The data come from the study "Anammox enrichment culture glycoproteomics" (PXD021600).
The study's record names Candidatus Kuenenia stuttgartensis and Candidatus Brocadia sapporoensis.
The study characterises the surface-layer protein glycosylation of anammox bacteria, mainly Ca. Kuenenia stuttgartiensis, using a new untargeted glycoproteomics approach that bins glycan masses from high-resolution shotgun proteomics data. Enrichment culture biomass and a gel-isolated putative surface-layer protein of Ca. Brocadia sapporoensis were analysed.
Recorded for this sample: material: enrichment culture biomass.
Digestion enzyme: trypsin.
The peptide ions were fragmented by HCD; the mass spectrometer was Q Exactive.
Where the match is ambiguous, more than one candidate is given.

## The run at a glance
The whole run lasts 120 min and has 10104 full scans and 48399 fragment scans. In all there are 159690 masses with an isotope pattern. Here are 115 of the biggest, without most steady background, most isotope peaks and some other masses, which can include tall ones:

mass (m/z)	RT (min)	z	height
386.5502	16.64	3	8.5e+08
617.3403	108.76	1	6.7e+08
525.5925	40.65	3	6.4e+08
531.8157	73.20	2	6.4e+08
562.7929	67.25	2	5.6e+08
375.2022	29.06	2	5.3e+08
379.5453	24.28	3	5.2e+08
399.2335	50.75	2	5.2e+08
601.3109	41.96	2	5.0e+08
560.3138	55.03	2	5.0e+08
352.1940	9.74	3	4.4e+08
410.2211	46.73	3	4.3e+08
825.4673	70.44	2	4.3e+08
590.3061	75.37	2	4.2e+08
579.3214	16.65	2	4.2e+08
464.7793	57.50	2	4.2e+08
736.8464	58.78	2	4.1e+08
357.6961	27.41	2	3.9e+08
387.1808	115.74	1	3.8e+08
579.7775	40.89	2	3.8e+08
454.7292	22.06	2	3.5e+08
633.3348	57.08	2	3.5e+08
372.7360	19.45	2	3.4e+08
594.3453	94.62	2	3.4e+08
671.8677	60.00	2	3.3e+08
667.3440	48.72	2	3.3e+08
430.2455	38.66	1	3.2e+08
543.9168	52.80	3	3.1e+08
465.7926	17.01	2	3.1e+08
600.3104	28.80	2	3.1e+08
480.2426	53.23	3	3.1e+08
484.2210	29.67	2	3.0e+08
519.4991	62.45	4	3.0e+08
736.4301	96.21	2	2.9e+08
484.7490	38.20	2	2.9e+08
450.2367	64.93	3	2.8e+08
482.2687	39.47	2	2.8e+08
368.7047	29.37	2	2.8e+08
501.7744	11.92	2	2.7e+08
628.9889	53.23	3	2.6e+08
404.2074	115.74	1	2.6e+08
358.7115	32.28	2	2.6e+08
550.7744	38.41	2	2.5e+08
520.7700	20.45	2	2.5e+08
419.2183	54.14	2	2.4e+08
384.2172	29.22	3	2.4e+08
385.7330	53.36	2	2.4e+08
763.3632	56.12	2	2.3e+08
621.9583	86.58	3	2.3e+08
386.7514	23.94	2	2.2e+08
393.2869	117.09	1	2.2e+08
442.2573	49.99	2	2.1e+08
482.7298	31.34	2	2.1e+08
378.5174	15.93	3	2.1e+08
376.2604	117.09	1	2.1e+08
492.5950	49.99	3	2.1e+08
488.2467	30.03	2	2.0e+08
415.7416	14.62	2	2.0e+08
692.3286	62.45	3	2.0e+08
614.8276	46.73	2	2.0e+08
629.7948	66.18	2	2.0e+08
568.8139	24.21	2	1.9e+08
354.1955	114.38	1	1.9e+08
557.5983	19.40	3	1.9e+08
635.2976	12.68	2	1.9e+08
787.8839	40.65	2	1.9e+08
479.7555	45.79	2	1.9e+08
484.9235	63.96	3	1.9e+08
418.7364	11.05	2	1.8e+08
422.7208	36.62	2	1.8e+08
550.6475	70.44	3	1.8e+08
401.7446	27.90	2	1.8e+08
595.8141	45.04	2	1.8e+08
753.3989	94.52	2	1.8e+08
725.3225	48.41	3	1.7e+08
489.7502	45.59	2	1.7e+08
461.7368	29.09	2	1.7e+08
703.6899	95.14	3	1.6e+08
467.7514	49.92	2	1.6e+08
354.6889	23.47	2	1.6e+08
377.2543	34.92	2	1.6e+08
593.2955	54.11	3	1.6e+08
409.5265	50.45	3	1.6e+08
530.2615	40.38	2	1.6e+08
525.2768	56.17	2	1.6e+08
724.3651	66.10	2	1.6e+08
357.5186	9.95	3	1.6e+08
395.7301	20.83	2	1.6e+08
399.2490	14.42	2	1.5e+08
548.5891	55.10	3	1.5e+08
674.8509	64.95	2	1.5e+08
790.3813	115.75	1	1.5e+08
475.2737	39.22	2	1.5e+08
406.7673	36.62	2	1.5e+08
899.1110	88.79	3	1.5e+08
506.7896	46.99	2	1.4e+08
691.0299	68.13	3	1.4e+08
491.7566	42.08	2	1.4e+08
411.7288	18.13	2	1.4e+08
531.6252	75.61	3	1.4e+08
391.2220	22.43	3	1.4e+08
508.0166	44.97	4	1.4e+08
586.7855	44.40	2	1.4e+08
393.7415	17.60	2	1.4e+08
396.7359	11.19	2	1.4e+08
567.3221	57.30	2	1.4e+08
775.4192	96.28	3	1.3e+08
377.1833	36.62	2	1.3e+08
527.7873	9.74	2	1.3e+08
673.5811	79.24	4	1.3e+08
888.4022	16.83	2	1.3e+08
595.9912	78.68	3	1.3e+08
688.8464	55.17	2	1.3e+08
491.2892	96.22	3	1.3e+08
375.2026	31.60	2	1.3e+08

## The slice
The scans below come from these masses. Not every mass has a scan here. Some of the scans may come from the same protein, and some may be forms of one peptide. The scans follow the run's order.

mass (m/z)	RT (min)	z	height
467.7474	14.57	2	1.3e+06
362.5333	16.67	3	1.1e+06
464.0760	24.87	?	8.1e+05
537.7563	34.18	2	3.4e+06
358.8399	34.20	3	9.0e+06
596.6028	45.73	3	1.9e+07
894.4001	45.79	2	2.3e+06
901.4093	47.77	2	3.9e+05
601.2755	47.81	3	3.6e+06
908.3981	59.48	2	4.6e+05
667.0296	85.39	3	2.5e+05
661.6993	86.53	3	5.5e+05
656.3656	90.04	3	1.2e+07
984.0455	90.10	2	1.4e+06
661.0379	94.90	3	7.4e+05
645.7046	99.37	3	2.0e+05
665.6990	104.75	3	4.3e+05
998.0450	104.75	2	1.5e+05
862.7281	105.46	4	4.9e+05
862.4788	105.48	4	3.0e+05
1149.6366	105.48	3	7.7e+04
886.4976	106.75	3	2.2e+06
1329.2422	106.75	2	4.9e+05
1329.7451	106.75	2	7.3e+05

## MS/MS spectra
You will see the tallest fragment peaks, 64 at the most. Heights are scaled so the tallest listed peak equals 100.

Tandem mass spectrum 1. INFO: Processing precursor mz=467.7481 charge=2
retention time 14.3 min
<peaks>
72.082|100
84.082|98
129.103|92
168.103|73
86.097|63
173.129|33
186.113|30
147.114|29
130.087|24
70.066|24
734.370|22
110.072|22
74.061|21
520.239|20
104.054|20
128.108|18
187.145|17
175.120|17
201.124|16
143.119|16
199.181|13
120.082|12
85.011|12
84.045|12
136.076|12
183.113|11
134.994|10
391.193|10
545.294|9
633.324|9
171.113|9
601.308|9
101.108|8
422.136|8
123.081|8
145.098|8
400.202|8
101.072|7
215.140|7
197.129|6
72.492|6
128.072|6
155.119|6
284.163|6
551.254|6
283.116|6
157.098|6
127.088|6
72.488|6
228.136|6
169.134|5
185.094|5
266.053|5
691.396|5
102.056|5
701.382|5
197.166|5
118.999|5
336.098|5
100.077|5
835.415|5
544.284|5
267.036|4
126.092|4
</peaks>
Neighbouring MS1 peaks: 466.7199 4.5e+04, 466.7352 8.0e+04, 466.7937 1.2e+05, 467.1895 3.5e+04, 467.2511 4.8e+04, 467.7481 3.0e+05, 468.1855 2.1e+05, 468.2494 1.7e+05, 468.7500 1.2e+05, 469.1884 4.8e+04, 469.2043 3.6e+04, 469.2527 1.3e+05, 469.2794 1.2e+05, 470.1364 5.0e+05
Possible identities:
1. VTTIESER	near certain
Protein: Strongly similar to cd1 nitrite reductase NirS (nirS, Q1Q4F5, Kuenenia stuttgartiensis)
Peak labels:
* 72.08 = V immonium
* 86.10 = L/I immonium
* 173.13 = a2
* 734.37 = y6
* 74.06 = T immonium
* 520.24 = y4
* 175.12 = y1
* 201.12 = b2
* 84.05 = E-H2O immonium
* 183.11 = b2-H2O
* 391.19 = y3
* 633.32 = y5
* 284.16 = b3-H2O
* 102.06 = E immonium
* 835.42 = y7

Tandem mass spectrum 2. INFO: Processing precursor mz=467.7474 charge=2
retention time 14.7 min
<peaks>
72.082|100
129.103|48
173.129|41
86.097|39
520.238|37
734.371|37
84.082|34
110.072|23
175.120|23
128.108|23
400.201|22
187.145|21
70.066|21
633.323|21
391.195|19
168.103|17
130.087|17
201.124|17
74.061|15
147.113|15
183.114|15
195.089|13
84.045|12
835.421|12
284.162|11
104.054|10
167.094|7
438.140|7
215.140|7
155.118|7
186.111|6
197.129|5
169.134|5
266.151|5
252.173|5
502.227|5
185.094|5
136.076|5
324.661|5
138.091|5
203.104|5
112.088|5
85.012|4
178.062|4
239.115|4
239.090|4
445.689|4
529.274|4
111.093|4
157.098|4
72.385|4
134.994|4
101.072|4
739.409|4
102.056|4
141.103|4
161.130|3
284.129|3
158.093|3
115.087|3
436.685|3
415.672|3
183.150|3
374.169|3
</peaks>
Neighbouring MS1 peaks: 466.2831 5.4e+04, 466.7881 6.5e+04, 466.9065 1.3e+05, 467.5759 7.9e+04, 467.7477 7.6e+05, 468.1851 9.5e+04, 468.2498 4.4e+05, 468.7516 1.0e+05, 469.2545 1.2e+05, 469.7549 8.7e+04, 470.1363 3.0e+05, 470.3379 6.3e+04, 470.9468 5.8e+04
Same precursor as scan 1 and at about the same time. Shared peaks include scan 1's b2, y1, y3, y4, y5, y6 and y7.
Possible identities:
1. VTTIESER	near certain
Protein: Strongly similar to cd1 nitrite reductase NirS (nirS, Q1Q4F5, Kuenenia stuttgartiensis)
Peak labels:
* 72.08 = V immonium
* 173.13 = a2
* 86.10 = L/I immonium
* 520.24 = y4
* 734.37 = y6
* 175.12 = y1
* 187.15 = TI-CO internal
* 633.32 = y5
* 391.20 = y3
* 201.12 = b2
* 74.06 = T immonium
* 183.11 = b2-H2O
* 84.05 = E-H2O immonium
* 835.42 = y7
* 284.16 = b3-H2O
* 215.14 = TI internal
* 197.13 = TI-H2O internal
* 502.23 = y4-H2O
* 185.09 = TT-H2O internal
* 203.10 = TT internal
* 112.09 = R-NH3 immonium
* 102.06 = E immonium
* 158.09 = y1-NH3
* 374.17 = y3-NH3

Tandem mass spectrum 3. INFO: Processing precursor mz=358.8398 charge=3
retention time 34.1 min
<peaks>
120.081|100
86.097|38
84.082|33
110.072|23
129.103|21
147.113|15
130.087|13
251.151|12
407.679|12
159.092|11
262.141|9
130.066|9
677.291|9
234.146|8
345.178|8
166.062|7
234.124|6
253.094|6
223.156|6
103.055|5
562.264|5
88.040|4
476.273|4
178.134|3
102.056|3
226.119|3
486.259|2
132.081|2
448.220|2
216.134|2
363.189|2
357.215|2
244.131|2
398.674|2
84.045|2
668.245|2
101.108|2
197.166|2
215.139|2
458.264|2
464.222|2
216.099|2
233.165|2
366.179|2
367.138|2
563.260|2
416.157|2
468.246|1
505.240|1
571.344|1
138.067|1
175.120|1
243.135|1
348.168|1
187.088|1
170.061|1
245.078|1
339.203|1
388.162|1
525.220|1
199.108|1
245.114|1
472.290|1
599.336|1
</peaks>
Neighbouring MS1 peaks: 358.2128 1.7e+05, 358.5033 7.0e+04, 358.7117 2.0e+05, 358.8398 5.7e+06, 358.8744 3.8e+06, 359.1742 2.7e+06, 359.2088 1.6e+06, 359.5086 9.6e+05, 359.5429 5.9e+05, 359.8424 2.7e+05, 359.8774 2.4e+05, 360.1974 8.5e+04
Possible identities:
1. FLHDGGWDK	near certain
Protein: Strongly similar to cd1 nitrite reductase NirS (nirS, Q1Q4F5, Kuenenia stuttgartiensis)
Peak labels:
* 120.08 = F immonium
* 86.10 = L/I immonium
* 84.08 = K-NH3 immonium
* 110.07 = H immonium
* 129.10 = y1-H2O
* 147.11 = y1
* 130.09 = y1-NH3
* 251.15 = LH internal
* 407.68 = y7++
* 159.09 = W immonium
* 262.14 = y2
* 677.29 = y6
* 253.09 = HD internal
* 223.16 = LH-CO internal
* 562.26 = y5
* 88.04 = D immonium
* 448.22 = y3
* 244.13 = y2-H2O
* 398.67 = y7-H2O++
* 101.11 = K immonium
* 464.22 = y8++
* 216.10 = y3-NH3++
* 233.17 = a2
* 366.18 = LHD internal
* 367.14 = HDGG internal
* 416.16 = DGGW internal
* 505.24 = y4
* 245.11 = y2-NH3

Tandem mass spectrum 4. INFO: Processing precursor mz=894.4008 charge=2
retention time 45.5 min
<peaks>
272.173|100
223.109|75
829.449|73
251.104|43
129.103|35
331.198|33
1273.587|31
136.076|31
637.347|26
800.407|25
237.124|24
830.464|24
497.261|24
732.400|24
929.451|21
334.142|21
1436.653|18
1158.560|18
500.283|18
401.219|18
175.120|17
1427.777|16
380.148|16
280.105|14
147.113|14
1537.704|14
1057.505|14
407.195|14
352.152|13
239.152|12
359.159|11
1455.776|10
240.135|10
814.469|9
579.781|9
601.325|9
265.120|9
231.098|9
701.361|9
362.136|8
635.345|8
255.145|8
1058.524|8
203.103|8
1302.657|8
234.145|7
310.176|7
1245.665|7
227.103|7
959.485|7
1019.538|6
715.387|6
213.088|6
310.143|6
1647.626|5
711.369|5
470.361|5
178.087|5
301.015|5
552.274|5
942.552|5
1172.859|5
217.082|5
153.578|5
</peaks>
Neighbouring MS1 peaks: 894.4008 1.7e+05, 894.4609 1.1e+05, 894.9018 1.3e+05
Possible identities:
1. SYTYDTQEYHVEPR	near certain
Protein: Strongly similar to cd1 nitrite reductase NirS (nirS, Q1Q4F5, Kuenenia stuttgartiensis)
Peak labels:
* 272.17 = y2
* 223.11 = a2
* 251.10 = b2
* 1273.59 = y10
* 136.08 = Y immonium
* 637.35 = y5
* 800.41 = y6
* 237.12 = YT-CO internal
* 929.45 = y7
* 334.14 = b3-H2O
* 1436.65 = y11
* 1158.56 = y9
* 500.28 = y4
* 401.22 = y3
* 175.12 = y1
* 380.15 = TYD internal
* 1537.70 = y12
* 1057.51 = y8
* 352.15 = b3
* 359.16 = TQE internal
* 579.78 = y9++
* 265.12 = YT internal
* 362.14 = TYD-H2O internal
* 255.15 = y2-NH3
* 227.10 = EP internal
* 217.08 = DT internal

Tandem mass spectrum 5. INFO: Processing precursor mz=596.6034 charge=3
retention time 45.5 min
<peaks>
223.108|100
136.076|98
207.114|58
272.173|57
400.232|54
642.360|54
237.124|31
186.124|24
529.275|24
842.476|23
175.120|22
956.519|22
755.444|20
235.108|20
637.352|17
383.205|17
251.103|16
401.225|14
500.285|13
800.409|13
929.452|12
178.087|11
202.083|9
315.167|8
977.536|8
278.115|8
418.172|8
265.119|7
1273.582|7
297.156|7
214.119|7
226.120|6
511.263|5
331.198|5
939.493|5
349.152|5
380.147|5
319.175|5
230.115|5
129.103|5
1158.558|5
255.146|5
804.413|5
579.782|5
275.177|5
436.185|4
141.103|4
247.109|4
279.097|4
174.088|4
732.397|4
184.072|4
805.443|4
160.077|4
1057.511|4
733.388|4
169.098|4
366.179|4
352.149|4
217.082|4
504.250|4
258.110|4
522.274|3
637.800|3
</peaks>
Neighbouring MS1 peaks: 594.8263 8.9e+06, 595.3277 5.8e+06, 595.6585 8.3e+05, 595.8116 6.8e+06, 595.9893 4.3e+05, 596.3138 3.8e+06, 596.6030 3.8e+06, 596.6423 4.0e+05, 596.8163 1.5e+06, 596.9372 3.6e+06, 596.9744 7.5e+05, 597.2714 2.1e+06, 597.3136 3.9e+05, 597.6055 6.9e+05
The same neutral mass as scan 4, in a different charge state and at about the same time. Shared peaks include scan 4's y2, y4, y6, y7, y8, y9, y9++ and y10.
Possible identities:
1. SYTYDTQEYHVEPR	near certain
Protein: Strongly similar to cd1 nitrite reductase NirS (nirS, Q1Q4F5, Kuenenia stuttgartiensis)
Peak labels:
* 223.11 = a2
* 136.08 = Y immonium
* 272.17 = y2
* 237.12 = YT-CO internal
* 175.12 = y1
* 383.21 = y3-H2O
* 251.10 = b2
* 500.29 = y4
* 800.41 = y6
* 929.45 = y7
* 265.12 = YT internal
* 1273.58 = y10
* 380.15 = TYD internal
* 319.18 = y5++
* 230.12 = TQ internal
* 1158.56 = y9
* 255.15 = y2-NH3
* 579.78 = y9++
* 247.11 = YT-H2O internal
* 279.10 = YD internal
* 1057.51 = y8
* 366.18 = HVE internal
* 352.15 = b3
* 217.08 = DT internal
* 258.11 = QE internal
Further peaks fit a co-eluting peptide: AYNSLLEPQR [z=2] - b2 235.11, b3 349.15, y3 400.23, b4 436.19, y4 529.28, y5 642.36, y6 755.44, y7 842.48, y8 956.52

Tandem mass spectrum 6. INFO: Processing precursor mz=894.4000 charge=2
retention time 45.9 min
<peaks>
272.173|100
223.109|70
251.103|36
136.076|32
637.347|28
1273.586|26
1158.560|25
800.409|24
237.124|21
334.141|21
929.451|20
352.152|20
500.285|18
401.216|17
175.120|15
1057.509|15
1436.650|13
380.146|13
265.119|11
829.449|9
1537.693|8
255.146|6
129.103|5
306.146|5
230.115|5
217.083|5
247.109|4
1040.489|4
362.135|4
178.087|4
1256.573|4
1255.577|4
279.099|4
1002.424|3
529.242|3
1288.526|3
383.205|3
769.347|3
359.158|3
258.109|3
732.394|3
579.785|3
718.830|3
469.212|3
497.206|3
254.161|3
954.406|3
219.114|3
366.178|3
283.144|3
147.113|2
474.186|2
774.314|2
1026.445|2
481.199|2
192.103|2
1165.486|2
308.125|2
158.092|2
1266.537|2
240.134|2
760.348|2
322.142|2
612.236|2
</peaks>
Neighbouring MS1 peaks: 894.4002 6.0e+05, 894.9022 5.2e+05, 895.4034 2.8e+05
Same precursor as scan 4 and at about the same time. Shared peaks include that scan's y6, y7, y8, y9, y9++, y10, y11 and y12.
Possible identities:
1. SYTYDTQEYHVEPR	near certain
Protein: Strongly similar to cd1 nitrite reductase NirS (nirS, Q1Q4F5, Kuenenia stuttgartiensis)
Peak labels:
* 272.17 = y2
* 223.11 = a2
* 251.10 = b2
* 136.08 = Y immonium
* 637.35 = y5
* 1273.59 = y10
* 1158.56 = y9
* 800.41 = y6
* 237.12 = YT-CO internal
* 334.14 = b3-H2O
* 929.45 = y7
* 352.15 = b3
* 500.29 = y4
* 401.22 = y3
* 175.12 = y1
* 1057.51 = y8
* 1436.65 = y11
* 380.15 = TYD internal
* 265.12 = YT internal
* 1537.69 = y12
* 255.15 = y2-NH3
* 230.12 = TQ internal
* 217.08 = DT internal
* 247.11 = YT-H2O internal
* 1040.49 = y8-NH3
* 362.14 = TYD-H2O internal
* 1256.57 = y10-H2O 13C
* 1255.58 = y10-H2O
* 279.10 = YD internal
* 529.24 = EYHV internal
* 1288.53 = b10
* 383.21 = y3-H2O
* 769.35 = y12++
* 359.16 = TQE internal
* 258.11 = QE internal
* 579.79 = y9++
* 718.83 = y11++
* 497.21 = b4-H2O
* 254.16 = y2-H2O
* 366.18 = HVE internal
* 474.19 = DTQE internal
* 158.09 = y1-NH3
* 760.35 = y12-H2O++
* 612.24 = b5-H2O

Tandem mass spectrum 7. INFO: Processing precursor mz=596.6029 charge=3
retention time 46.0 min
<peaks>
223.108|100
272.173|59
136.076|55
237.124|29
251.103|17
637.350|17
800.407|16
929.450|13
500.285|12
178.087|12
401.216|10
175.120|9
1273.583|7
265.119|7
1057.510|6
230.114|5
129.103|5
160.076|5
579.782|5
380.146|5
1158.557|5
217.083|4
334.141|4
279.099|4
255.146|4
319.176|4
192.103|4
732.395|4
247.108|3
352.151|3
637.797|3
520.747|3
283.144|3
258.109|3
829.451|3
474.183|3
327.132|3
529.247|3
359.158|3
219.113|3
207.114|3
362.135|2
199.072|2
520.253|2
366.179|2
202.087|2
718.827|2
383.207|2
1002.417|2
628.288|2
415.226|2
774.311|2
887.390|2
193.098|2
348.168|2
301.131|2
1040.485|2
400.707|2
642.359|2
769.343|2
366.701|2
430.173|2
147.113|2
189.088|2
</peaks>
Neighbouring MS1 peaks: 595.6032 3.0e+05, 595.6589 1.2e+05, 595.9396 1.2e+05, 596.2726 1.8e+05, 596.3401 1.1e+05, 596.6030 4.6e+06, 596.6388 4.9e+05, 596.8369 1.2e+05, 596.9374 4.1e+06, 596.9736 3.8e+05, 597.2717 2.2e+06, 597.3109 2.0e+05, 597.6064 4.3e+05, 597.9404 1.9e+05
Same neutral mass as scan 4, in a different charge state and at about the same time. Recurring here: scan 4's y4, y5, y6, y7, y8, y9, y9++ and y10.
Possible identities:
1. SYTYDTQEYHVEPR	near certain
Protein: Strongly similar to cd1 nitrite reductase NirS (nirS, Q1Q4F5, Kuenenia stuttgartiensis)
Peak labels:
* 223.11 = a2
* 272.17 = y2
* 136.08 = Y immonium
* 237.12 = YT-CO internal
* 251.10 = b2
* 637.35 = y5
* 800.41 = y6
* 929.45 = y7
* 500.29 = y4
* 401.22 = y3
* 175.12 = y1
* 1273.58 = y10
* 265.12 = YT internal
* 1057.51 = y8
* 230.11 = TQ internal
* 579.78 = y9++
* 380.15 = TYD internal
* 1158.56 = y9
* 217.08 = DT internal
* 334.14 = b3-H2O
* 279.10 = YD internal
* 255.15 = y2-NH3
* 319.18 = y5++
* 247.11 = YT-H2O internal
* 352.15 = b3
* 520.75 = y8-NH3++
* 258.11 = QE internal
* 474.18 = DTQE internal
* 359.16 = TQE internal
* 362.14 = TYD-H2O internal
* 199.07 = DT-H2O internal
* 520.25 = y8-H2O++
* 366.18 = HVE internal
* 718.83 = y11++
* 383.21 = y3-H2O
* 628.29 = y10-H2O++
* 348.17 = HVE-H2O internal
* 301.13 = YH internal
* 1040.49 = y8-NH3
* 400.71 = y6++
* 430.17 = EYH internal
* 189.09 = DT-CO internal

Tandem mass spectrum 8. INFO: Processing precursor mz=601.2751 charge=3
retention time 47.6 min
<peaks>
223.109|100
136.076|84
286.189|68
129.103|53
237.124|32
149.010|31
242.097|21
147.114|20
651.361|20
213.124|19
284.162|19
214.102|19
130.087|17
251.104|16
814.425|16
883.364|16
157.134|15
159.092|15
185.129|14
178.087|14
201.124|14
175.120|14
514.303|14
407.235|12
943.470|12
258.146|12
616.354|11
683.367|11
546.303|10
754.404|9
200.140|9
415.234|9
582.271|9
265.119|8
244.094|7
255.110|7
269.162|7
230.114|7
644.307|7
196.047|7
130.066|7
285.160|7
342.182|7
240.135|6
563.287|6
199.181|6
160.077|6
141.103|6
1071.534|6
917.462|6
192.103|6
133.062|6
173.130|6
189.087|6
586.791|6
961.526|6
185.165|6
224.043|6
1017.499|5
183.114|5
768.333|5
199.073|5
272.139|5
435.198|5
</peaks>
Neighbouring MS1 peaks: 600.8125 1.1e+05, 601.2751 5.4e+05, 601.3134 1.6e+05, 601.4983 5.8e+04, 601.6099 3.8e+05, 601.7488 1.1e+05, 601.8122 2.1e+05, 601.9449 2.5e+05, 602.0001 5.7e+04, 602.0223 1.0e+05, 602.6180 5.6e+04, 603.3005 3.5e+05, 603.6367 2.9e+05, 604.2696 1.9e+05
Possible identities:
1. SYTYDTQEYHVEPR(+14.02)	long shot
Protein: Strongly similar to cd1 nitrite reductase NirS (nirS, Q1Q4F5, Kuenenia stuttgartiensis), if the peptide is right
Peak labels:
* 223.11 = a2
* 136.08 = Y immonium
* 286.19 = y2
* 651.36 = y5
* 251.10 = b2
* 814.43 = y6
* 514.30 = y4
* 943.47 = y7
* 415.23 = y3
* 269.16 = y2-NH3
* 644.31 = y10++
* 1071.53 = y8
* 586.79 = y9++

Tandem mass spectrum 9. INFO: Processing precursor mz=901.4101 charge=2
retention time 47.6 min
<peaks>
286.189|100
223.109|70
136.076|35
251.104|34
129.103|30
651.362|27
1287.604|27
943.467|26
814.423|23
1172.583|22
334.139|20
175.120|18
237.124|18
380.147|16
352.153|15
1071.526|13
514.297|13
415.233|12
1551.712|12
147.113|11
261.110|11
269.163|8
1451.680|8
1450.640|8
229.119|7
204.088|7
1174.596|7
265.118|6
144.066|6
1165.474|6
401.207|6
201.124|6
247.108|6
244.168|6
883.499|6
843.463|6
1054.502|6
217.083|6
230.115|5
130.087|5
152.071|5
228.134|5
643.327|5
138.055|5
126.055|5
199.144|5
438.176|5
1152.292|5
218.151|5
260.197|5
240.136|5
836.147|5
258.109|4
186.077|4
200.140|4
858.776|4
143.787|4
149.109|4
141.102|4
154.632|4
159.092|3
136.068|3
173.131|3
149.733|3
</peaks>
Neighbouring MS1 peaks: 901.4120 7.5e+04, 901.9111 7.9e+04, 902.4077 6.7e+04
Relative to scan 5, this peptide measures about 14.02 Da heavier. The peaks in common include that scan's b2 and b3. Moved by the same mass: that scan's y2 to 286.19, y4 to 514.30, y6 to 814.42, y7 to 943.47, y8 to 1071.53.
Possible identities:
1. SYTYDTQEYHVEPR(+14.02)	toss-up
Protein: Strongly similar to cd1 nitrite reductase NirS (nirS, Q1Q4F5, Kuenenia stuttgartiensis), if the peptide is right
Peak labels:
* 286.19 = y2
* 223.11 = a2
* 136.08 = Y immonium
* 251.10 = b2
* 651.36 = y5
* 1287.60 = y10
* 943.47 = y7
* 814.42 = y6
* 1172.58 = y9
* 334.14 = b3-H2O
* 237.12 = YT-CO internal
* 380.15 = TYD internal
* 352.15 = b3
* 1071.53 = y8
* 514.30 = y4
* 415.23 = y3
* 1551.71 = y12
* 269.16 = y2-NH3
* 229.12 = VE internal
* 265.12 = YT internal
* 201.12 = VE-CO internal
* 247.11 = YT-H2O internal
* 1054.50 = y8-NH3
* 217.08 = DT internal
* 230.12 = TQ internal
* 258.11 = QE internal

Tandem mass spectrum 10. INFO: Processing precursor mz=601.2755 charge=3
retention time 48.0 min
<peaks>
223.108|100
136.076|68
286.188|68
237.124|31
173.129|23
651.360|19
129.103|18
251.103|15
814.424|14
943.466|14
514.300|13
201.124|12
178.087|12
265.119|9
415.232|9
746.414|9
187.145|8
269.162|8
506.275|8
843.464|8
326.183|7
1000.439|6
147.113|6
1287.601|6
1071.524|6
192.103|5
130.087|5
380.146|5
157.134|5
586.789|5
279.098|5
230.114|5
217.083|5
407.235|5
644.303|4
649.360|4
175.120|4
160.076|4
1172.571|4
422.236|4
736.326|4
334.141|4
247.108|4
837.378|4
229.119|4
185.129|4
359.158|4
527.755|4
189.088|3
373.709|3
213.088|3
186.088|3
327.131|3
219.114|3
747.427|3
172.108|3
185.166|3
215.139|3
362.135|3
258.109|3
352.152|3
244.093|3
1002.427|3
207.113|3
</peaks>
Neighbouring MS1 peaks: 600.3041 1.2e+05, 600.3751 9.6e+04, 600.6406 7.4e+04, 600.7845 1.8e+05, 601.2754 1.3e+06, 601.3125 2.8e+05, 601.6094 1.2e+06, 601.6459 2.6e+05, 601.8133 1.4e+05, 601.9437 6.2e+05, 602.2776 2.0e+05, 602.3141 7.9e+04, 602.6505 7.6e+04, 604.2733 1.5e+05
Compared with scan 5, this peptide measures about 14.02 Da heavier. Recurring here: that scan's b2 and b3. Shifted by that mass, divided by the ion's charge: that scan's y2 to 286.19, y4 to 514.30, y5++ to 326.18, y6 to 814.42, y7 to 943.47.
Possible identities:
1. SYTYDTQEYHVEPR(+14.02)	likely
Protein: Strongly similar to cd1 nitrite reductase NirS (nirS, Q1Q4F5, Kuenenia stuttgartiensis), if the peptide is right
Peak labels:
* 223.11 = a2
* 136.08 = Y immonium
* 286.19 = y2
* 237.12 = YT-CO internal
* 651.36 = y5
* 251.10 = b2
* 814.42 = y6
* 943.47 = y7
* 514.30 = y4
* 201.12 = VE-CO internal
* 265.12 = YT internal
* 415.23 = y3
* 269.16 = y2-NH3
* 326.18 = y5++
* 1287.60 = y10
* 1071.52 = y8
* 380.15 = TYD internal
* 586.79 = y9++
* 279.10 = YD internal
* 230.11 = TQ internal
* 217.08 = DT internal
* 644.30 = y10++
* 1172.57 = y9
* 334.14 = b3-H2O
* 247.11 = YT-H2O internal
* 229.12 = VE internal
* 359.16 = TQE internal
* 527.76 = y8-NH3++
* 189.09 = DT-CO internal
* 172.11 = y1-NH3
* 362.14 = TYD-H2O internal
* 258.11 = QE internal
* 352.15 = b3

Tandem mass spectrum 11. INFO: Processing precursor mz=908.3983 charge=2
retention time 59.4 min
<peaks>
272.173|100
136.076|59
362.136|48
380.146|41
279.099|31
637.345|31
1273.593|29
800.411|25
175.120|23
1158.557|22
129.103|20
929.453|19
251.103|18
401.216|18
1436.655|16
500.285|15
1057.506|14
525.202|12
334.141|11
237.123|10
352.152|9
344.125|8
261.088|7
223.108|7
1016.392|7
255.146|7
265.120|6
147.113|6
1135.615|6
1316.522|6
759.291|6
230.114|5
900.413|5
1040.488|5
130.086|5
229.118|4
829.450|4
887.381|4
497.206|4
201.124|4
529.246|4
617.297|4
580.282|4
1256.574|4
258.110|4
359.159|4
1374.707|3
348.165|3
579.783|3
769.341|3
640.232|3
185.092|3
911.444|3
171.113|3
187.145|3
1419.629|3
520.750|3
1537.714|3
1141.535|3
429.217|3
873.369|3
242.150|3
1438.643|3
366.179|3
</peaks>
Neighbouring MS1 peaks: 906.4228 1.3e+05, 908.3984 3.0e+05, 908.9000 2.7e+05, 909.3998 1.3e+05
Against scan 5, this peptide measures about 27.99 Da heavier. Shared peaks include that scan's y2, y4, y6, y7, y8, y9, y9++ and y10. Shifted by that mass: scan 5's b2 to 279.10, b3 to 380.15.
Possible identities:
1. (+27.99)-SYTYDTQEYHVEPR	very likely
Protein: Strongly similar to cd1 nitrite reductase NirS (nirS, Q1Q4F5, Kuenenia stuttgartiensis)
Peak labels:
* 272.17 = y2
* 136.08 = Y immonium
* 362.14 = b3-H2O
* 380.15 = b3
* 279.10 = b2
* 637.35 = y5
* 1273.59 = y10
* 800.41 = y6
* 175.12 = y1
* 1158.56 = y9
* 929.45 = y7
* 251.10 = a2
* 401.22 = y3
* 1436.66 = y11
* 500.29 = y4
* 1057.51 = y8
* 525.20 = b4-H2O
* 237.12 = YT-CO internal
* 352.15 = a3
* 261.09 = b2-H2O
* 1016.39 = b8
* 255.15 = y2-NH3
* 265.12 = YT internal
* 1316.52 = b10
* 759.29 = b6
* 230.11 = TQ internal
* 1040.49 = y8-NH3
* 229.12 = VE internal
* 201.12 = VE-CO internal
* 529.25 = EYHV internal
* 580.28 = y9++ 13C
* 1256.57 = y10-NH3
* 258.11 = QE internal
* 359.16 = TQE internal
* 579.78 = y9++
* 769.34 = y12++
* 640.23 = b5-H2O
* 911.44 = y7-H2O
* 1419.63 = y11-NH3
* 520.75 = y8-NH3++
* 1537.71 = y12
* 1141.54 = y9-NH3
* 366.18 = HVE internal

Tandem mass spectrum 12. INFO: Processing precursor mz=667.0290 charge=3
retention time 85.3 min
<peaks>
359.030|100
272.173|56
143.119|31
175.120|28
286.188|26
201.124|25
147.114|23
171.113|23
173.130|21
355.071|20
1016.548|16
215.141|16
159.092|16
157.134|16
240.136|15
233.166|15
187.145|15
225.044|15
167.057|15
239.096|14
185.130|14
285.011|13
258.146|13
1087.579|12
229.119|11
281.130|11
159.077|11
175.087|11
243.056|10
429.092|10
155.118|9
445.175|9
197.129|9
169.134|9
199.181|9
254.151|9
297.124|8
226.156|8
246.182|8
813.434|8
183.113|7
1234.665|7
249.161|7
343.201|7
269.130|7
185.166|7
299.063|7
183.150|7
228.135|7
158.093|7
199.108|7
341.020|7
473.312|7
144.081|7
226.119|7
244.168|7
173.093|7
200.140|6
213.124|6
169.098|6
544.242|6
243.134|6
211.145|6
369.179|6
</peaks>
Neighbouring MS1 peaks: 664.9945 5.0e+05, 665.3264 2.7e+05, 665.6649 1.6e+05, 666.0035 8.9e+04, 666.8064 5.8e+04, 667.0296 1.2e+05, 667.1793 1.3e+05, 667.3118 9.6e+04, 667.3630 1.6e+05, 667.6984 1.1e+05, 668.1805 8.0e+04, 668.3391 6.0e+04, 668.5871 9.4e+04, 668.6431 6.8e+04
Possible identities:
1. VASIVASHFAPEW(+31.99)VLNVK	long shot
Protein: Strongly similar to cd1 nitrite reductase NirS (nirS, Q1Q4F5, Kuenenia stuttgartiensis), if the peptide is right
Peak labels:
* 143.12 = a2
* 147.11 = y1
* 171.11 = b2
* 1016.55 = y8
* 159.09 = W immonium
* 240.14 = b3-H2O
* 258.15 = b3
* 1087.58 = y9
* 445.18 = PEW(+31.99) internal
* 246.18 = y2
* 1234.67 = y10
* 343.20 = y3-NH3
* 473.31 = y4
* 544.24 = PEW(+31.99)V internal

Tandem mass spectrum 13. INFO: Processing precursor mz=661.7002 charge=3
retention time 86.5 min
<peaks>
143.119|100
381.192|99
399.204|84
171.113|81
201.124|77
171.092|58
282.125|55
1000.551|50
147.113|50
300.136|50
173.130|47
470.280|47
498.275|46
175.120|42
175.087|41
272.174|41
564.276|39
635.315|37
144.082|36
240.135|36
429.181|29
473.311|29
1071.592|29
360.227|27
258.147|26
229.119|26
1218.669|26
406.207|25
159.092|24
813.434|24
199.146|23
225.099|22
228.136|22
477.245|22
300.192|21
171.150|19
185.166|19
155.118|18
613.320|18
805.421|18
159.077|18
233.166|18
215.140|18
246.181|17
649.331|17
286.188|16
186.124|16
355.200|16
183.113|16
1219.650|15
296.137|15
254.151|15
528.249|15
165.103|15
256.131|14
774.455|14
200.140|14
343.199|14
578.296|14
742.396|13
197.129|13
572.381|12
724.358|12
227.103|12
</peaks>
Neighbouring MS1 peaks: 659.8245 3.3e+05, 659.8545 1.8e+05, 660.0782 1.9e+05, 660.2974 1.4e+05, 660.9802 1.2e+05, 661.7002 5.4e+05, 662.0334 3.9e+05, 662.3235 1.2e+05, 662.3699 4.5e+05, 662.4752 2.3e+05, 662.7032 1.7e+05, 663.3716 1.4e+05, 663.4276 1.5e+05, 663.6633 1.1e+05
Possible identities:
1. VASIVASHFAPEW(+15.99)VLNVK	likely
Protein: Strongly similar to cd1 nitrite reductase NirS (nirS, Q1Q4F5, Kuenenia stuttgartiensis), if the peptide is right
Peak labels:
* 143.12 = a2
* 171.11 = b2
* 1000.55 = y8
* 147.11 = y1
* 240.14 = b3-H2O
* 429.18 = PEW(+15.99) internal
* 473.31 = y4
* 1071.59 = y9
* 360.23 = y3
* 258.15 = b3
* 1218.67 = y10
* 159.09 = W immonium
* 300.19 = SIV internal
* 246.18 = y2
* 296.14 = ASH internal
* 528.25 = PEW(+15.99)V internal
* 774.46 = y6
* 343.20 = y3-NH3
* 572.38 = y5

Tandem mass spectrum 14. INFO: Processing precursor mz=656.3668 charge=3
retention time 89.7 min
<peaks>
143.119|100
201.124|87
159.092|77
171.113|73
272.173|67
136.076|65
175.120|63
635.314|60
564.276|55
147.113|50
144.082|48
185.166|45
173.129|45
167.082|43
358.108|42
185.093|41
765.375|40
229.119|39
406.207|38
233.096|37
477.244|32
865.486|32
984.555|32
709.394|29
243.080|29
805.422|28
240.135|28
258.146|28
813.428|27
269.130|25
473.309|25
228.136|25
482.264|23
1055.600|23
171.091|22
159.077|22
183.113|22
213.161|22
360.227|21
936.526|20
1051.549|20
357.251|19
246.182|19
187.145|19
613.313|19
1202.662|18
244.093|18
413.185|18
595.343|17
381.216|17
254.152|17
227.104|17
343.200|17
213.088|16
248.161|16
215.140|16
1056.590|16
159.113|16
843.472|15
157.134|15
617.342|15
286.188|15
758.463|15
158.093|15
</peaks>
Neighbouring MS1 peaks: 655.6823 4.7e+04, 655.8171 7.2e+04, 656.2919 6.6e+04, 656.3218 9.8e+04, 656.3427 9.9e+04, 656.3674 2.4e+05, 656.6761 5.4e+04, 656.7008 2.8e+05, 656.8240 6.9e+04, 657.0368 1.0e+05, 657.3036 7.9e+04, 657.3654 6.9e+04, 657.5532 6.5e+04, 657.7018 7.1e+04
Possible identities:
1. VASIVASHFAPEWVLNVK	near certain
Protein: Strongly similar to cd1 nitrite reductase NirS (nirS, Q1Q4F5, Kuenenia stuttgartiensis)
Peak labels:
* 143.12 = a2
* 159.09 = W immonium
* 171.11 = b2
* 147.11 = y1
* 984.56 = y8
* 240.14 = b3-H2O
* 258.15 = b3
* 473.31 = y4
* 1055.60 = y9
* 360.23 = y3
* 246.18 = y2
* 1202.66 = y10
* 413.19 = PEW internal
* 343.20 = y3-NH3
* 758.46 = y6

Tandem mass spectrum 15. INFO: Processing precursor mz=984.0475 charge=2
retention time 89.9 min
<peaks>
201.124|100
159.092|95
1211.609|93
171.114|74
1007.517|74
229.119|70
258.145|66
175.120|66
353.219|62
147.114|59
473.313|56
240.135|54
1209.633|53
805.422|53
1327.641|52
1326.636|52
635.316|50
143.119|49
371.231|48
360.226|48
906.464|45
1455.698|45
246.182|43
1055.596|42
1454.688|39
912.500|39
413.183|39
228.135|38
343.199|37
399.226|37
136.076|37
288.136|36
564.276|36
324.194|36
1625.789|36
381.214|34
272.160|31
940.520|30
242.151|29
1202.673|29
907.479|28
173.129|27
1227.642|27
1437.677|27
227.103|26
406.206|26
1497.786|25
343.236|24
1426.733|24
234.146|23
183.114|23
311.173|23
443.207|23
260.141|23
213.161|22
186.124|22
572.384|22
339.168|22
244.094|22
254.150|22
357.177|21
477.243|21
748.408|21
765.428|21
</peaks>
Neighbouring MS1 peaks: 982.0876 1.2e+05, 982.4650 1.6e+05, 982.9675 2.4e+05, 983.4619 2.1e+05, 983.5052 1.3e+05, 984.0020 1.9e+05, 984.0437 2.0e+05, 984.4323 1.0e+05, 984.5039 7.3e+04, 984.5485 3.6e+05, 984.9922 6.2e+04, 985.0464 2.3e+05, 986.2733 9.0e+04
Same neutral mass as scan 14, at another charge and at about the same time. Recurring here: that scan's b2, b3, y1, y2, y3, y4, y9 and y10.
Possible identities:
1. VASIVASHFAPEWVLNVK	near certain
Protein: Strongly similar to cd1 nitrite reductase NirS (nirS, Q1Q4F5, Kuenenia stuttgartiensis)
Peak labels:
* 159.09 = W immonium
* 171.11 = b2
* 258.15 = b3
* 353.22 = b4-H2O
* 147.11 = y1
* 473.31 = y4
* 240.14 = b3-H2O
* 1209.63 = b12
* 143.12 = a2
* 371.23 = b4
* 360.23 = y3
* 246.18 = y2
* 1055.60 = y9
* 912.50 = b9
* 413.18 = PEW internal
* 343.20 = y3-NH3
* 272.16 = ASI internal
* 1202.67 = y10
* 1497.79 = y13
* 343.24 = a4
* 443.21 = ASHF internal
* 572.38 = y5
* 254.15 = ASI-H2O internal
* 765.43 = b8
Further peaks fit a co-eluting peptide: EVIGLQDGFTTGLASAGSSR [z=2] - y1 175.12, b2 229.12, b4 399.23, y4 406.21, y5 477.24, y6 564.28, y7 635.32, y9 805.42, y10 906.46, y11 1007.52, y13 1211.61, y14 1326.64, y15 1454.69

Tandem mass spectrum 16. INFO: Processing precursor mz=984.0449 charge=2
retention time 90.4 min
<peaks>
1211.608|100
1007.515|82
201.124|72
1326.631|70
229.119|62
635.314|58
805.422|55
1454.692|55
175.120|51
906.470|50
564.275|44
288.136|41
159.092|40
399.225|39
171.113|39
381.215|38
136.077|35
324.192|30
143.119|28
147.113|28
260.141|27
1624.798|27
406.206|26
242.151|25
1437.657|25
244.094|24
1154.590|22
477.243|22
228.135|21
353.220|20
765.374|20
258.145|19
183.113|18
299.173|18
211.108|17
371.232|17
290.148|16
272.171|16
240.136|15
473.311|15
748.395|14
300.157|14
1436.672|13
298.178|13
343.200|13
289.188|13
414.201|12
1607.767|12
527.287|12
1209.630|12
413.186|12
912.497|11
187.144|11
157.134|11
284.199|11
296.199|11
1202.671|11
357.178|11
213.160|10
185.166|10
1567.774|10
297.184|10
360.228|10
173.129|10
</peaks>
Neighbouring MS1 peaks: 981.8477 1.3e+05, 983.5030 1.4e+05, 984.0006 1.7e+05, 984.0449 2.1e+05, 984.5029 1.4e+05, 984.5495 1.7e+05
Same neutral mass as scan 14, at another charge. Recurring here: that scan's b2, b3, y1, y3, y4 and y10.
Possible identities:
1. VASIVASHFAPEWVLNVK	near certain
Protein: Strongly similar to cd1 nitrite reductase NirS (nirS, Q1Q4F5, Kuenenia stuttgartiensis)
Peak labels:
* 159.09 = W immonium
* 171.11 = b2
* 143.12 = a2
* 147.11 = y1
* 353.22 = b4-H2O
* 258.15 = b3
* 371.23 = b4
* 240.14 = b3-H2O
* 473.31 = y4
* 343.20 = y3-NH3
* 1209.63 = b12
* 912.50 = b9
* 1202.67 = y10
* 360.23 = y3
Further peaks fit a co-eluting peptide: EVIGLQDGFTTGLASAGSSR [z=2] - y1 175.12, b2 229.12, b4 399.23, y4 406.21, y5 477.24, y6 564.28, y7 635.31, y8 748.40, y9 805.42, y10 906.47, y11 1007.52, y12 1154.59, y13 1211.61, y14 1326.63, y15 1454.69, y16 1567.77, y17 1624.80

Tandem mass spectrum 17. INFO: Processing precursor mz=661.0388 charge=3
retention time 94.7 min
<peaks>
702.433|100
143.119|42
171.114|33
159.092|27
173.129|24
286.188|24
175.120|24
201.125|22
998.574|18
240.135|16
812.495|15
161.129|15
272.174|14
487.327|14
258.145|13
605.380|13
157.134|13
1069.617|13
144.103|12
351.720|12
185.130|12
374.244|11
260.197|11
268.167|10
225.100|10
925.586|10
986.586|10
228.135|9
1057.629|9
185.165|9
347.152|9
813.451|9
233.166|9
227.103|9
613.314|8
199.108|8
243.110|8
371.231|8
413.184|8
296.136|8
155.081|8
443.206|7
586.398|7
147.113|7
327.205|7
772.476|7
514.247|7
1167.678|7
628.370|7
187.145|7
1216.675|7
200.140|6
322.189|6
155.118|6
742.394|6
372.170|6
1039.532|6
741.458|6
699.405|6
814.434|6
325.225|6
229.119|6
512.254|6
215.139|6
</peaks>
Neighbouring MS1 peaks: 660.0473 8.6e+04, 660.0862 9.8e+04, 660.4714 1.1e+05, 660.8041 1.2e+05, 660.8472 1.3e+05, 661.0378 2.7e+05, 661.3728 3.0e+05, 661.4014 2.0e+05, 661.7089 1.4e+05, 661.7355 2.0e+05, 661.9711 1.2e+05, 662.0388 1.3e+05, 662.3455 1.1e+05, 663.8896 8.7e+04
Possible identities: none found

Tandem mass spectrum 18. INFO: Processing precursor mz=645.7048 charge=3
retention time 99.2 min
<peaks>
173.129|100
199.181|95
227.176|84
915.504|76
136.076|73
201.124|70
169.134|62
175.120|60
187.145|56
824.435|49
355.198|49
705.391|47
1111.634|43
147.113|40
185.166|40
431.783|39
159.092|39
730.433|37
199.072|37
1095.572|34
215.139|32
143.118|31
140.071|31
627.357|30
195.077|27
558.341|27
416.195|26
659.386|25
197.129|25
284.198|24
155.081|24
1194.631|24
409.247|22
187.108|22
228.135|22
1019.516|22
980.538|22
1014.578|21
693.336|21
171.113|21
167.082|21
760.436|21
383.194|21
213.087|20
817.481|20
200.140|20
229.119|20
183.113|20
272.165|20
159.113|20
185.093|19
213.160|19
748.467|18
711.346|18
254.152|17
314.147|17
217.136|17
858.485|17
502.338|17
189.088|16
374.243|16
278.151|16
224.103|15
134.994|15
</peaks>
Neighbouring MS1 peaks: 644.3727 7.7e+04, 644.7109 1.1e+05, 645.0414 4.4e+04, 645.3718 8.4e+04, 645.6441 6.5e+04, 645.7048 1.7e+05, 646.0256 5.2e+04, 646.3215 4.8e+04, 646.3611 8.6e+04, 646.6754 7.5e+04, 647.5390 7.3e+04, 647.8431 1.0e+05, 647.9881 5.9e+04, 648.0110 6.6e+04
Possible identities:
1. ETGLILLVDYSDIKNLK via the M+1 peak	near certain
Protein: Strongly similar to cd1 nitrite reductase NirS (nirS, Q1Q4F5, Kuenenia stuttgartiensis)
Peak labels:
* 136.08 = Y immonium
* 147.11 = y1
* 730.43 = y6
* 1095.57 = y9
* 1194.63 = y10
* 409.25 = y7++
* 980.54 = y8
* 383.19 = b4-H2O
* 213.09 = b2-H2O
* 817.48 = y7
* 502.34 = y4
* 374.24 = y3

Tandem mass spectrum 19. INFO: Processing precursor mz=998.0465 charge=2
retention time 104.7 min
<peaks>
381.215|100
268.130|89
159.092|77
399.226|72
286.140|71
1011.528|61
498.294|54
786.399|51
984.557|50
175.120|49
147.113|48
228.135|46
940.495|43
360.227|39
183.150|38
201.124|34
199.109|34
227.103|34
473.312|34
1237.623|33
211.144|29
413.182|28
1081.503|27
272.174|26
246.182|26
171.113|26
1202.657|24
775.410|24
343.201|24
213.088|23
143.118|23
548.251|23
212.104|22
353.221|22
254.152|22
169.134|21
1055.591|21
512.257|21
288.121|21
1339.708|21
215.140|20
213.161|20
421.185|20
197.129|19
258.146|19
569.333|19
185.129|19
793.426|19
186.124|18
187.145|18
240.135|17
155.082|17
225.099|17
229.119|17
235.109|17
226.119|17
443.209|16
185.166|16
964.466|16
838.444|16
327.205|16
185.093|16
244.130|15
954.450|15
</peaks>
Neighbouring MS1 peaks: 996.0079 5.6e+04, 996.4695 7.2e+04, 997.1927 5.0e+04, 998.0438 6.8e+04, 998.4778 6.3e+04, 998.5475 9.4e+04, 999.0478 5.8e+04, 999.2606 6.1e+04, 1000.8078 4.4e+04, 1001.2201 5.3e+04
Compared with scan 15, this peptide measures about 28.00 Da heavier. The peaks in common include that scan's y1, y2, y3, y4, y9 and y10. Shifted by that mass: scan 15's b2 to 199.11, b3 to 286.14, b4 to 399.23, b8 to 793.43, b9 to 940.50.
Possible identities:
1. (+27.99)-VASIVASHFAPEWVLNVK	very likely
Protein: Strongly similar to cd1 nitrite reductase NirS (nirS, Q1Q4F5, Kuenenia stuttgartiensis)
Peak labels:
* 381.22 = b4-H2O
* 268.13 = b3-H2O
* 159.09 = W immonium
* 399.23 = b4
* 286.14 = b3
* 1011.53 = b10
* 498.29 = b5
* 984.56 = y8
* 147.11 = y1
* 228.14 = LN internal
* 940.50 = b9
* 360.23 = y3
* 201.12 = SI internal
* 199.11 = b2
* 227.10 = PE internal
* 473.31 = y4
* 1237.62 = b12
* 413.18 = PEW internal
* 246.18 = y2
* 171.11 = a2
* 1202.66 = y10
* 775.41 = b8-H2O
* 343.20 = y3-NH3
* 1055.59 = y9
* 1339.71 = y11
* 213.16 = IV internal
* 258.15 = a3
* 569.33 = b6
* 793.43 = b8
* 225.10 = SH internal
* 185.17 = IV-CO internal
* 327.21 = VLN internal

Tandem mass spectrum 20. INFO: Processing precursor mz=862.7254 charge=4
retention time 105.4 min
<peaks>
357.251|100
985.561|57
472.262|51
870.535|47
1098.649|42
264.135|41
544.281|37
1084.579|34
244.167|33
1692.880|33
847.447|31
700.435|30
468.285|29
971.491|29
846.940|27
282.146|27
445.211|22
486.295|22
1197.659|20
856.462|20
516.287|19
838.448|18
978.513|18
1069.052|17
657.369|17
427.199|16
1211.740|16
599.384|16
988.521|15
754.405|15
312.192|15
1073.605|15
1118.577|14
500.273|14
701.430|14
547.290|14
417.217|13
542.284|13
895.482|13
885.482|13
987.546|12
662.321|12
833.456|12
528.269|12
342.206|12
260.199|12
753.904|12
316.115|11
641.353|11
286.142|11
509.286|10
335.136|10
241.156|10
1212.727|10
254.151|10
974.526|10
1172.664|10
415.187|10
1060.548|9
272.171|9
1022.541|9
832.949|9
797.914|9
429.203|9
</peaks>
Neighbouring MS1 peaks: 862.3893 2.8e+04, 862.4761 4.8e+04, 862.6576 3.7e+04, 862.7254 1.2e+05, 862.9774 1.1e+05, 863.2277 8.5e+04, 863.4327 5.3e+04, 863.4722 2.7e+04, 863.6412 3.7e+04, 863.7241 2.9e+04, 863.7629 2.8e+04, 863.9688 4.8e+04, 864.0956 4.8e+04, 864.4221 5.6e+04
Possible identities:
1. KGDFVDKLAVVGNYWPPSYVILDGLTLEPLK via the M+1 peak	near certain
Protein: Strongly similar to cd1 nitrite reductase NirS (nirS, Q1Q4F5, Kuenenia stuttgartiensis)
Peak labels:
* 357.25 = y3
* 985.56 = y9
* 870.54 = y8
* 1098.65 = y10
* 264.14 = PPS-H2O internal
* 544.28 = PPSYV internal
* 1692.88 = b15
* 847.45 = b15++ 13C
* 700.44 = y6
* 468.29 = y4-H2O
* 846.94 = b15++
* 282.15 = PPS internal
* 445.21 = PPSY internal
* 486.30 = y4
* 838.45 = b15-NH3++
* 978.51 = b18-H2O++
* 1069.05 = b19++
* 657.37 = PPSYVI internal
* 1211.74 = y11
* 599.38 = y5
* 754.41 = b14++ 13C
* 1073.61 = b10
* 1118.58 = b20++
* 547.29 = b5
* 895.48 = b16++
* 885.48 = b8-H2O
* 662.32 = b6
* 342.21 = y6-NH3++
* 260.20 = y2
* 753.90 = b14++
* 286.14 = LDG internal
* 335.14 = GNY internal
* 974.53 = b9
* 1172.66 = b11
* 1060.55 = b19-NH3++

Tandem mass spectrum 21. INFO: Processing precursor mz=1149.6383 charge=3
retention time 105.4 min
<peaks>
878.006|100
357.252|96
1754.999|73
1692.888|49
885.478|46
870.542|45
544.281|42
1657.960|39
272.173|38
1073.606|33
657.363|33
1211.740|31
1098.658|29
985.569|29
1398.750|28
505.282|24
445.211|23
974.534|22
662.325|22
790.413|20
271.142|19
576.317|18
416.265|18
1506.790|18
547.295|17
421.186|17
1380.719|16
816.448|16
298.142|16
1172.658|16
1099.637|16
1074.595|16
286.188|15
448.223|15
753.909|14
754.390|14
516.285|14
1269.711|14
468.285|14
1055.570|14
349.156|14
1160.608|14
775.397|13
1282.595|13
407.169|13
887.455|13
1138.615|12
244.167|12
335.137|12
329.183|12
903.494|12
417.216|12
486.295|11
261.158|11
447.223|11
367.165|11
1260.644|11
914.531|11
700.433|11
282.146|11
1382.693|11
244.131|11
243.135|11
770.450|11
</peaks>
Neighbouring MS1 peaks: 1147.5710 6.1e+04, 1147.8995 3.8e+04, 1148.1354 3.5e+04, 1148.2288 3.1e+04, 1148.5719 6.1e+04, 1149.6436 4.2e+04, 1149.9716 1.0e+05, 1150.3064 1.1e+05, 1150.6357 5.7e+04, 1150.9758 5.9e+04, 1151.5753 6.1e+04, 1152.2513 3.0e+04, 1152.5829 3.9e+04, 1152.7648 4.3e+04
Possible identities:
1. KGDFVDKLAVVGNYWPPSYVILDGLTLEPLK	very likely
Protein: Strongly similar to cd1 nitrite reductase NirS (nirS, Q1Q4F5, Kuenenia stuttgartiensis)
Peak labels:
* 878.01 = y16++
* 357.25 = y3
* 1755.00 = y16
* 1692.89 = b15
* 885.48 = b8-H2O
* 870.54 = y8
* 544.28 = PPSYV internal
* 1657.96 = y15
* 1073.61 = b10
* 657.36 = PPSYVI internal
* 1211.74 = y11
* 1098.66 = y10
* 985.57 = y9
* 445.21 = PPSY internal
* 974.53 = b9
* 662.33 = b6
* 790.41 = b7
* 271.14 = VGN internal
* 1506.79 = b14
* 547.30 = b5
* 1172.66 = b11
* 448.22 = b4
* 753.91 = b14++
* 468.29 = y4-H2O
* 1055.57 = b10-H2O
* 335.14 = GNY internal
* 903.49 = b8
* 486.30 = y4
* 700.43 = y6
* 282.15 = PPS internal
* 244.13 = DK internal
* 243.14 = LE internal

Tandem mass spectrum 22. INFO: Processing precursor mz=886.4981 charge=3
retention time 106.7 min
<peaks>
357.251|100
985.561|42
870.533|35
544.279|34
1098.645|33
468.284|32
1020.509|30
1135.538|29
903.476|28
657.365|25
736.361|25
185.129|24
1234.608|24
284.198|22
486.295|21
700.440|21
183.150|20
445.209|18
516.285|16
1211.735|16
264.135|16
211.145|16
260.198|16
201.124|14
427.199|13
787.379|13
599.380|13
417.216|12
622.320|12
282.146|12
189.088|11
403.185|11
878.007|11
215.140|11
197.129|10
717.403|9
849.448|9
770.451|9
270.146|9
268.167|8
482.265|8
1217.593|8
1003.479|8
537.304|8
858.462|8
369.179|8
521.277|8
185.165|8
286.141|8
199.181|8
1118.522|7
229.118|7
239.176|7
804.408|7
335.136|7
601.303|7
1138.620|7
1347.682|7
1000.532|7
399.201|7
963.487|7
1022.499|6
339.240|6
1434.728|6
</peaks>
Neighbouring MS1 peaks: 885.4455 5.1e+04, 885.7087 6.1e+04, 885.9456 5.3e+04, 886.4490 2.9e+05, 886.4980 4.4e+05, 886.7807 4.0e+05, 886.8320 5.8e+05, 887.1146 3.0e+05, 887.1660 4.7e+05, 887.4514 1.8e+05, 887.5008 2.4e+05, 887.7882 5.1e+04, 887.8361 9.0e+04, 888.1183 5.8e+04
Compared with scan 21, the neutral mass is about 789.42 Da lighter. Shared peaks include that scan's y3, y4, y8, y9, y10, y11 and y16++. Moved by the same mass: scan 21's b15 to 903.48 (b8 here).
Possible identities:
1. LAVVGNYWPPSYVILDGLTLEPLK	near certain
Protein: Strongly similar to cd1 nitrite reductase NirS (nirS, Q1Q4F5, Kuenenia stuttgartiensis)
Peak labels:
* 357.25 = y3
* 985.56 = y9
* 870.53 = y8
* 544.28 = PPSYV internal
* 1098.65 = y10
* 468.28 = y4-H2O
* 903.48 = b8
* 657.37 = PPSYVI internal
* 185.13 = b2
* 284.20 = b3
* 486.30 = y4
* 183.15 = PL-CO internal
* 445.21 = PPSY internal
* 1211.74 = y11
* 264.14 = PPS-H2O internal
* 211.15 = PL internal
* 260.20 = y2
* 201.12 = LD-CO internal
* 599.38 = y5
* 282.15 = PPS internal
* 878.01 = y16++
* 215.14 = LT internal
* 197.13 = LT-H2O internal
* 717.40 = b7
* 537.30 = b6-NH3
* 286.14 = LDG internal
* 229.12 = LD internal
* 335.14 = GNY internal
* 1347.68 = b12
* 1000.53 = b9
* 339.24 = y3-H2O

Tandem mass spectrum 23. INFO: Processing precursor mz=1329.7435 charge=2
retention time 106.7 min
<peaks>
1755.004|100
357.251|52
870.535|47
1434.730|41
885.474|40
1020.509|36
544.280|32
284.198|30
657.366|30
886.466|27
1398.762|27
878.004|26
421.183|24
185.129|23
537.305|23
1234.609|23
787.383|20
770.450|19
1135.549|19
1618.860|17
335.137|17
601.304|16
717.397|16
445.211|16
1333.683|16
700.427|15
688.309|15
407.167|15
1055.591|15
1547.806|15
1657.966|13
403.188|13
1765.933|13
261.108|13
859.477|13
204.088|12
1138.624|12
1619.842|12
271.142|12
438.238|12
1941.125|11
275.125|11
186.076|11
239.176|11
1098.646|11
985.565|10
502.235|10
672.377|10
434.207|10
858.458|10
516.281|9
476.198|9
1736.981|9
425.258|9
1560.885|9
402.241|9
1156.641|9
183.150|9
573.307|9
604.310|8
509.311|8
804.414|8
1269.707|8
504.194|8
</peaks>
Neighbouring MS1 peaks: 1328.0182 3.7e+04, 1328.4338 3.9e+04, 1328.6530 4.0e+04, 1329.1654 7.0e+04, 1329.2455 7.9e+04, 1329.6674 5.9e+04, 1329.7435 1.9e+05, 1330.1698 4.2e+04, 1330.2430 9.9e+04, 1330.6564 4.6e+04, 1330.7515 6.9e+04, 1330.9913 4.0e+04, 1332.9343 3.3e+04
Possible identities:
1. LAVVGNYWPPSYVILDGLTLEPLK via the M+1 peak	very likely
Protein: Strongly similar to cd1 nitrite reductase NirS (nirS, Q1Q4F5, Kuenenia stuttgartiensis)
Peak labels:
* 1755.00 = y16
* 357.25 = y3
* 870.54 = y8
* 885.47 = b8-H2O
* 544.28 = PPSYV internal
* 284.20 = b3
* 657.37 = PPSYVI internal
* 878.00 = y16++
* 185.13 = b2
* 537.31 = b6-NH3
* 335.14 = GNY internal
* 717.40 = b7
* 445.21 = PPSY internal
* 700.43 = y6
* 271.14 = VGN internal
* 1098.65 = y10
* 985.57 = y9
* 434.21 = VGNY internal
* 1736.98 = y16-H2O
* 1560.89 = y14

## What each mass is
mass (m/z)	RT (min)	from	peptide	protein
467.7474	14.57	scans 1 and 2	VTTIESER	nirS
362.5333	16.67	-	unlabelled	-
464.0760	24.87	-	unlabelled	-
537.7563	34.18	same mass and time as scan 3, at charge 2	FLHDGGWDK	nirS
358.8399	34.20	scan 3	FLHDGGWDK	nirS
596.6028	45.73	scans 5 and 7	SYTYDTQEYHVEPR	nirS
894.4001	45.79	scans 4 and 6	SYTYDTQEYHVEPR	nirS
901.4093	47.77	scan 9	SYTYDTQEYHVEPR(+14.02) (uncertain)	nirS, if the peptide is right
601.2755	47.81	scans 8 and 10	SYTYDTQEYHVEPR(+14.02) (uncertain)	nirS, if the peptide is right
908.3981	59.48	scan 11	(+27.99)-SYTYDTQEYHVEPR	nirS
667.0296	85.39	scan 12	VASIVASHFAPEW(+31.99)VLNVK (only a guess)	nirS, if the peptide is right
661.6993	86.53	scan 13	VASIVASHFAPEW(+15.99)VLNVK (uncertain)	nirS, if the peptide is right
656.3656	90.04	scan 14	VASIVASHFAPEWVLNVK	nirS
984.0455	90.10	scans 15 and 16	VASIVASHFAPEWVLNVK	nirS
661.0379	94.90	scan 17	unlabelled	-
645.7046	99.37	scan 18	ETGLILLVDYSDIKNLK via the M+1 peak	nirS
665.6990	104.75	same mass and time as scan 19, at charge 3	(+27.99)-VASIVASHFAPEWVLNVK	nirS
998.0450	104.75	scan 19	(+27.99)-VASIVASHFAPEWVLNVK	nirS
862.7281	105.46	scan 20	KGDFVDKLAVVGNYWPPSYVILDGLTLEPLK via the M+1 peak	nirS
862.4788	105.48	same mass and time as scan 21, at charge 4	KGDFVDKLAVVGNYWPPSYVILDGLTLEPLK	nirS
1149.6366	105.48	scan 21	KGDFVDKLAVVGNYWPPSYVILDGLTLEPLK	nirS
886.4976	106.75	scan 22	LAVVGNYWPPSYVILDGLTLEPLK	nirS
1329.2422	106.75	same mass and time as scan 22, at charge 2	LAVVGNYWPPSYVILDGLTLEPLK	nirS
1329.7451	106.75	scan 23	LAVVGNYWPPSYVILDGLTLEPLK via the M+1 peak	nirS

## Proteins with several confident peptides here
- Scans 1, 2, 3, 4, 5, 6, 7, 11, 14, 15, 16, 18, 19, 20, 21, 22 and 23: 7 peptides of Strongly similar to cd1 nitrite reductase NirS (nirS, Q1Q4F5, Kuenenia stuttgartiensis). These scans cover residues 319-349 and 355-420 of its 621 residues. Scans 8, 9, 10, 12 and 13 may belong here too.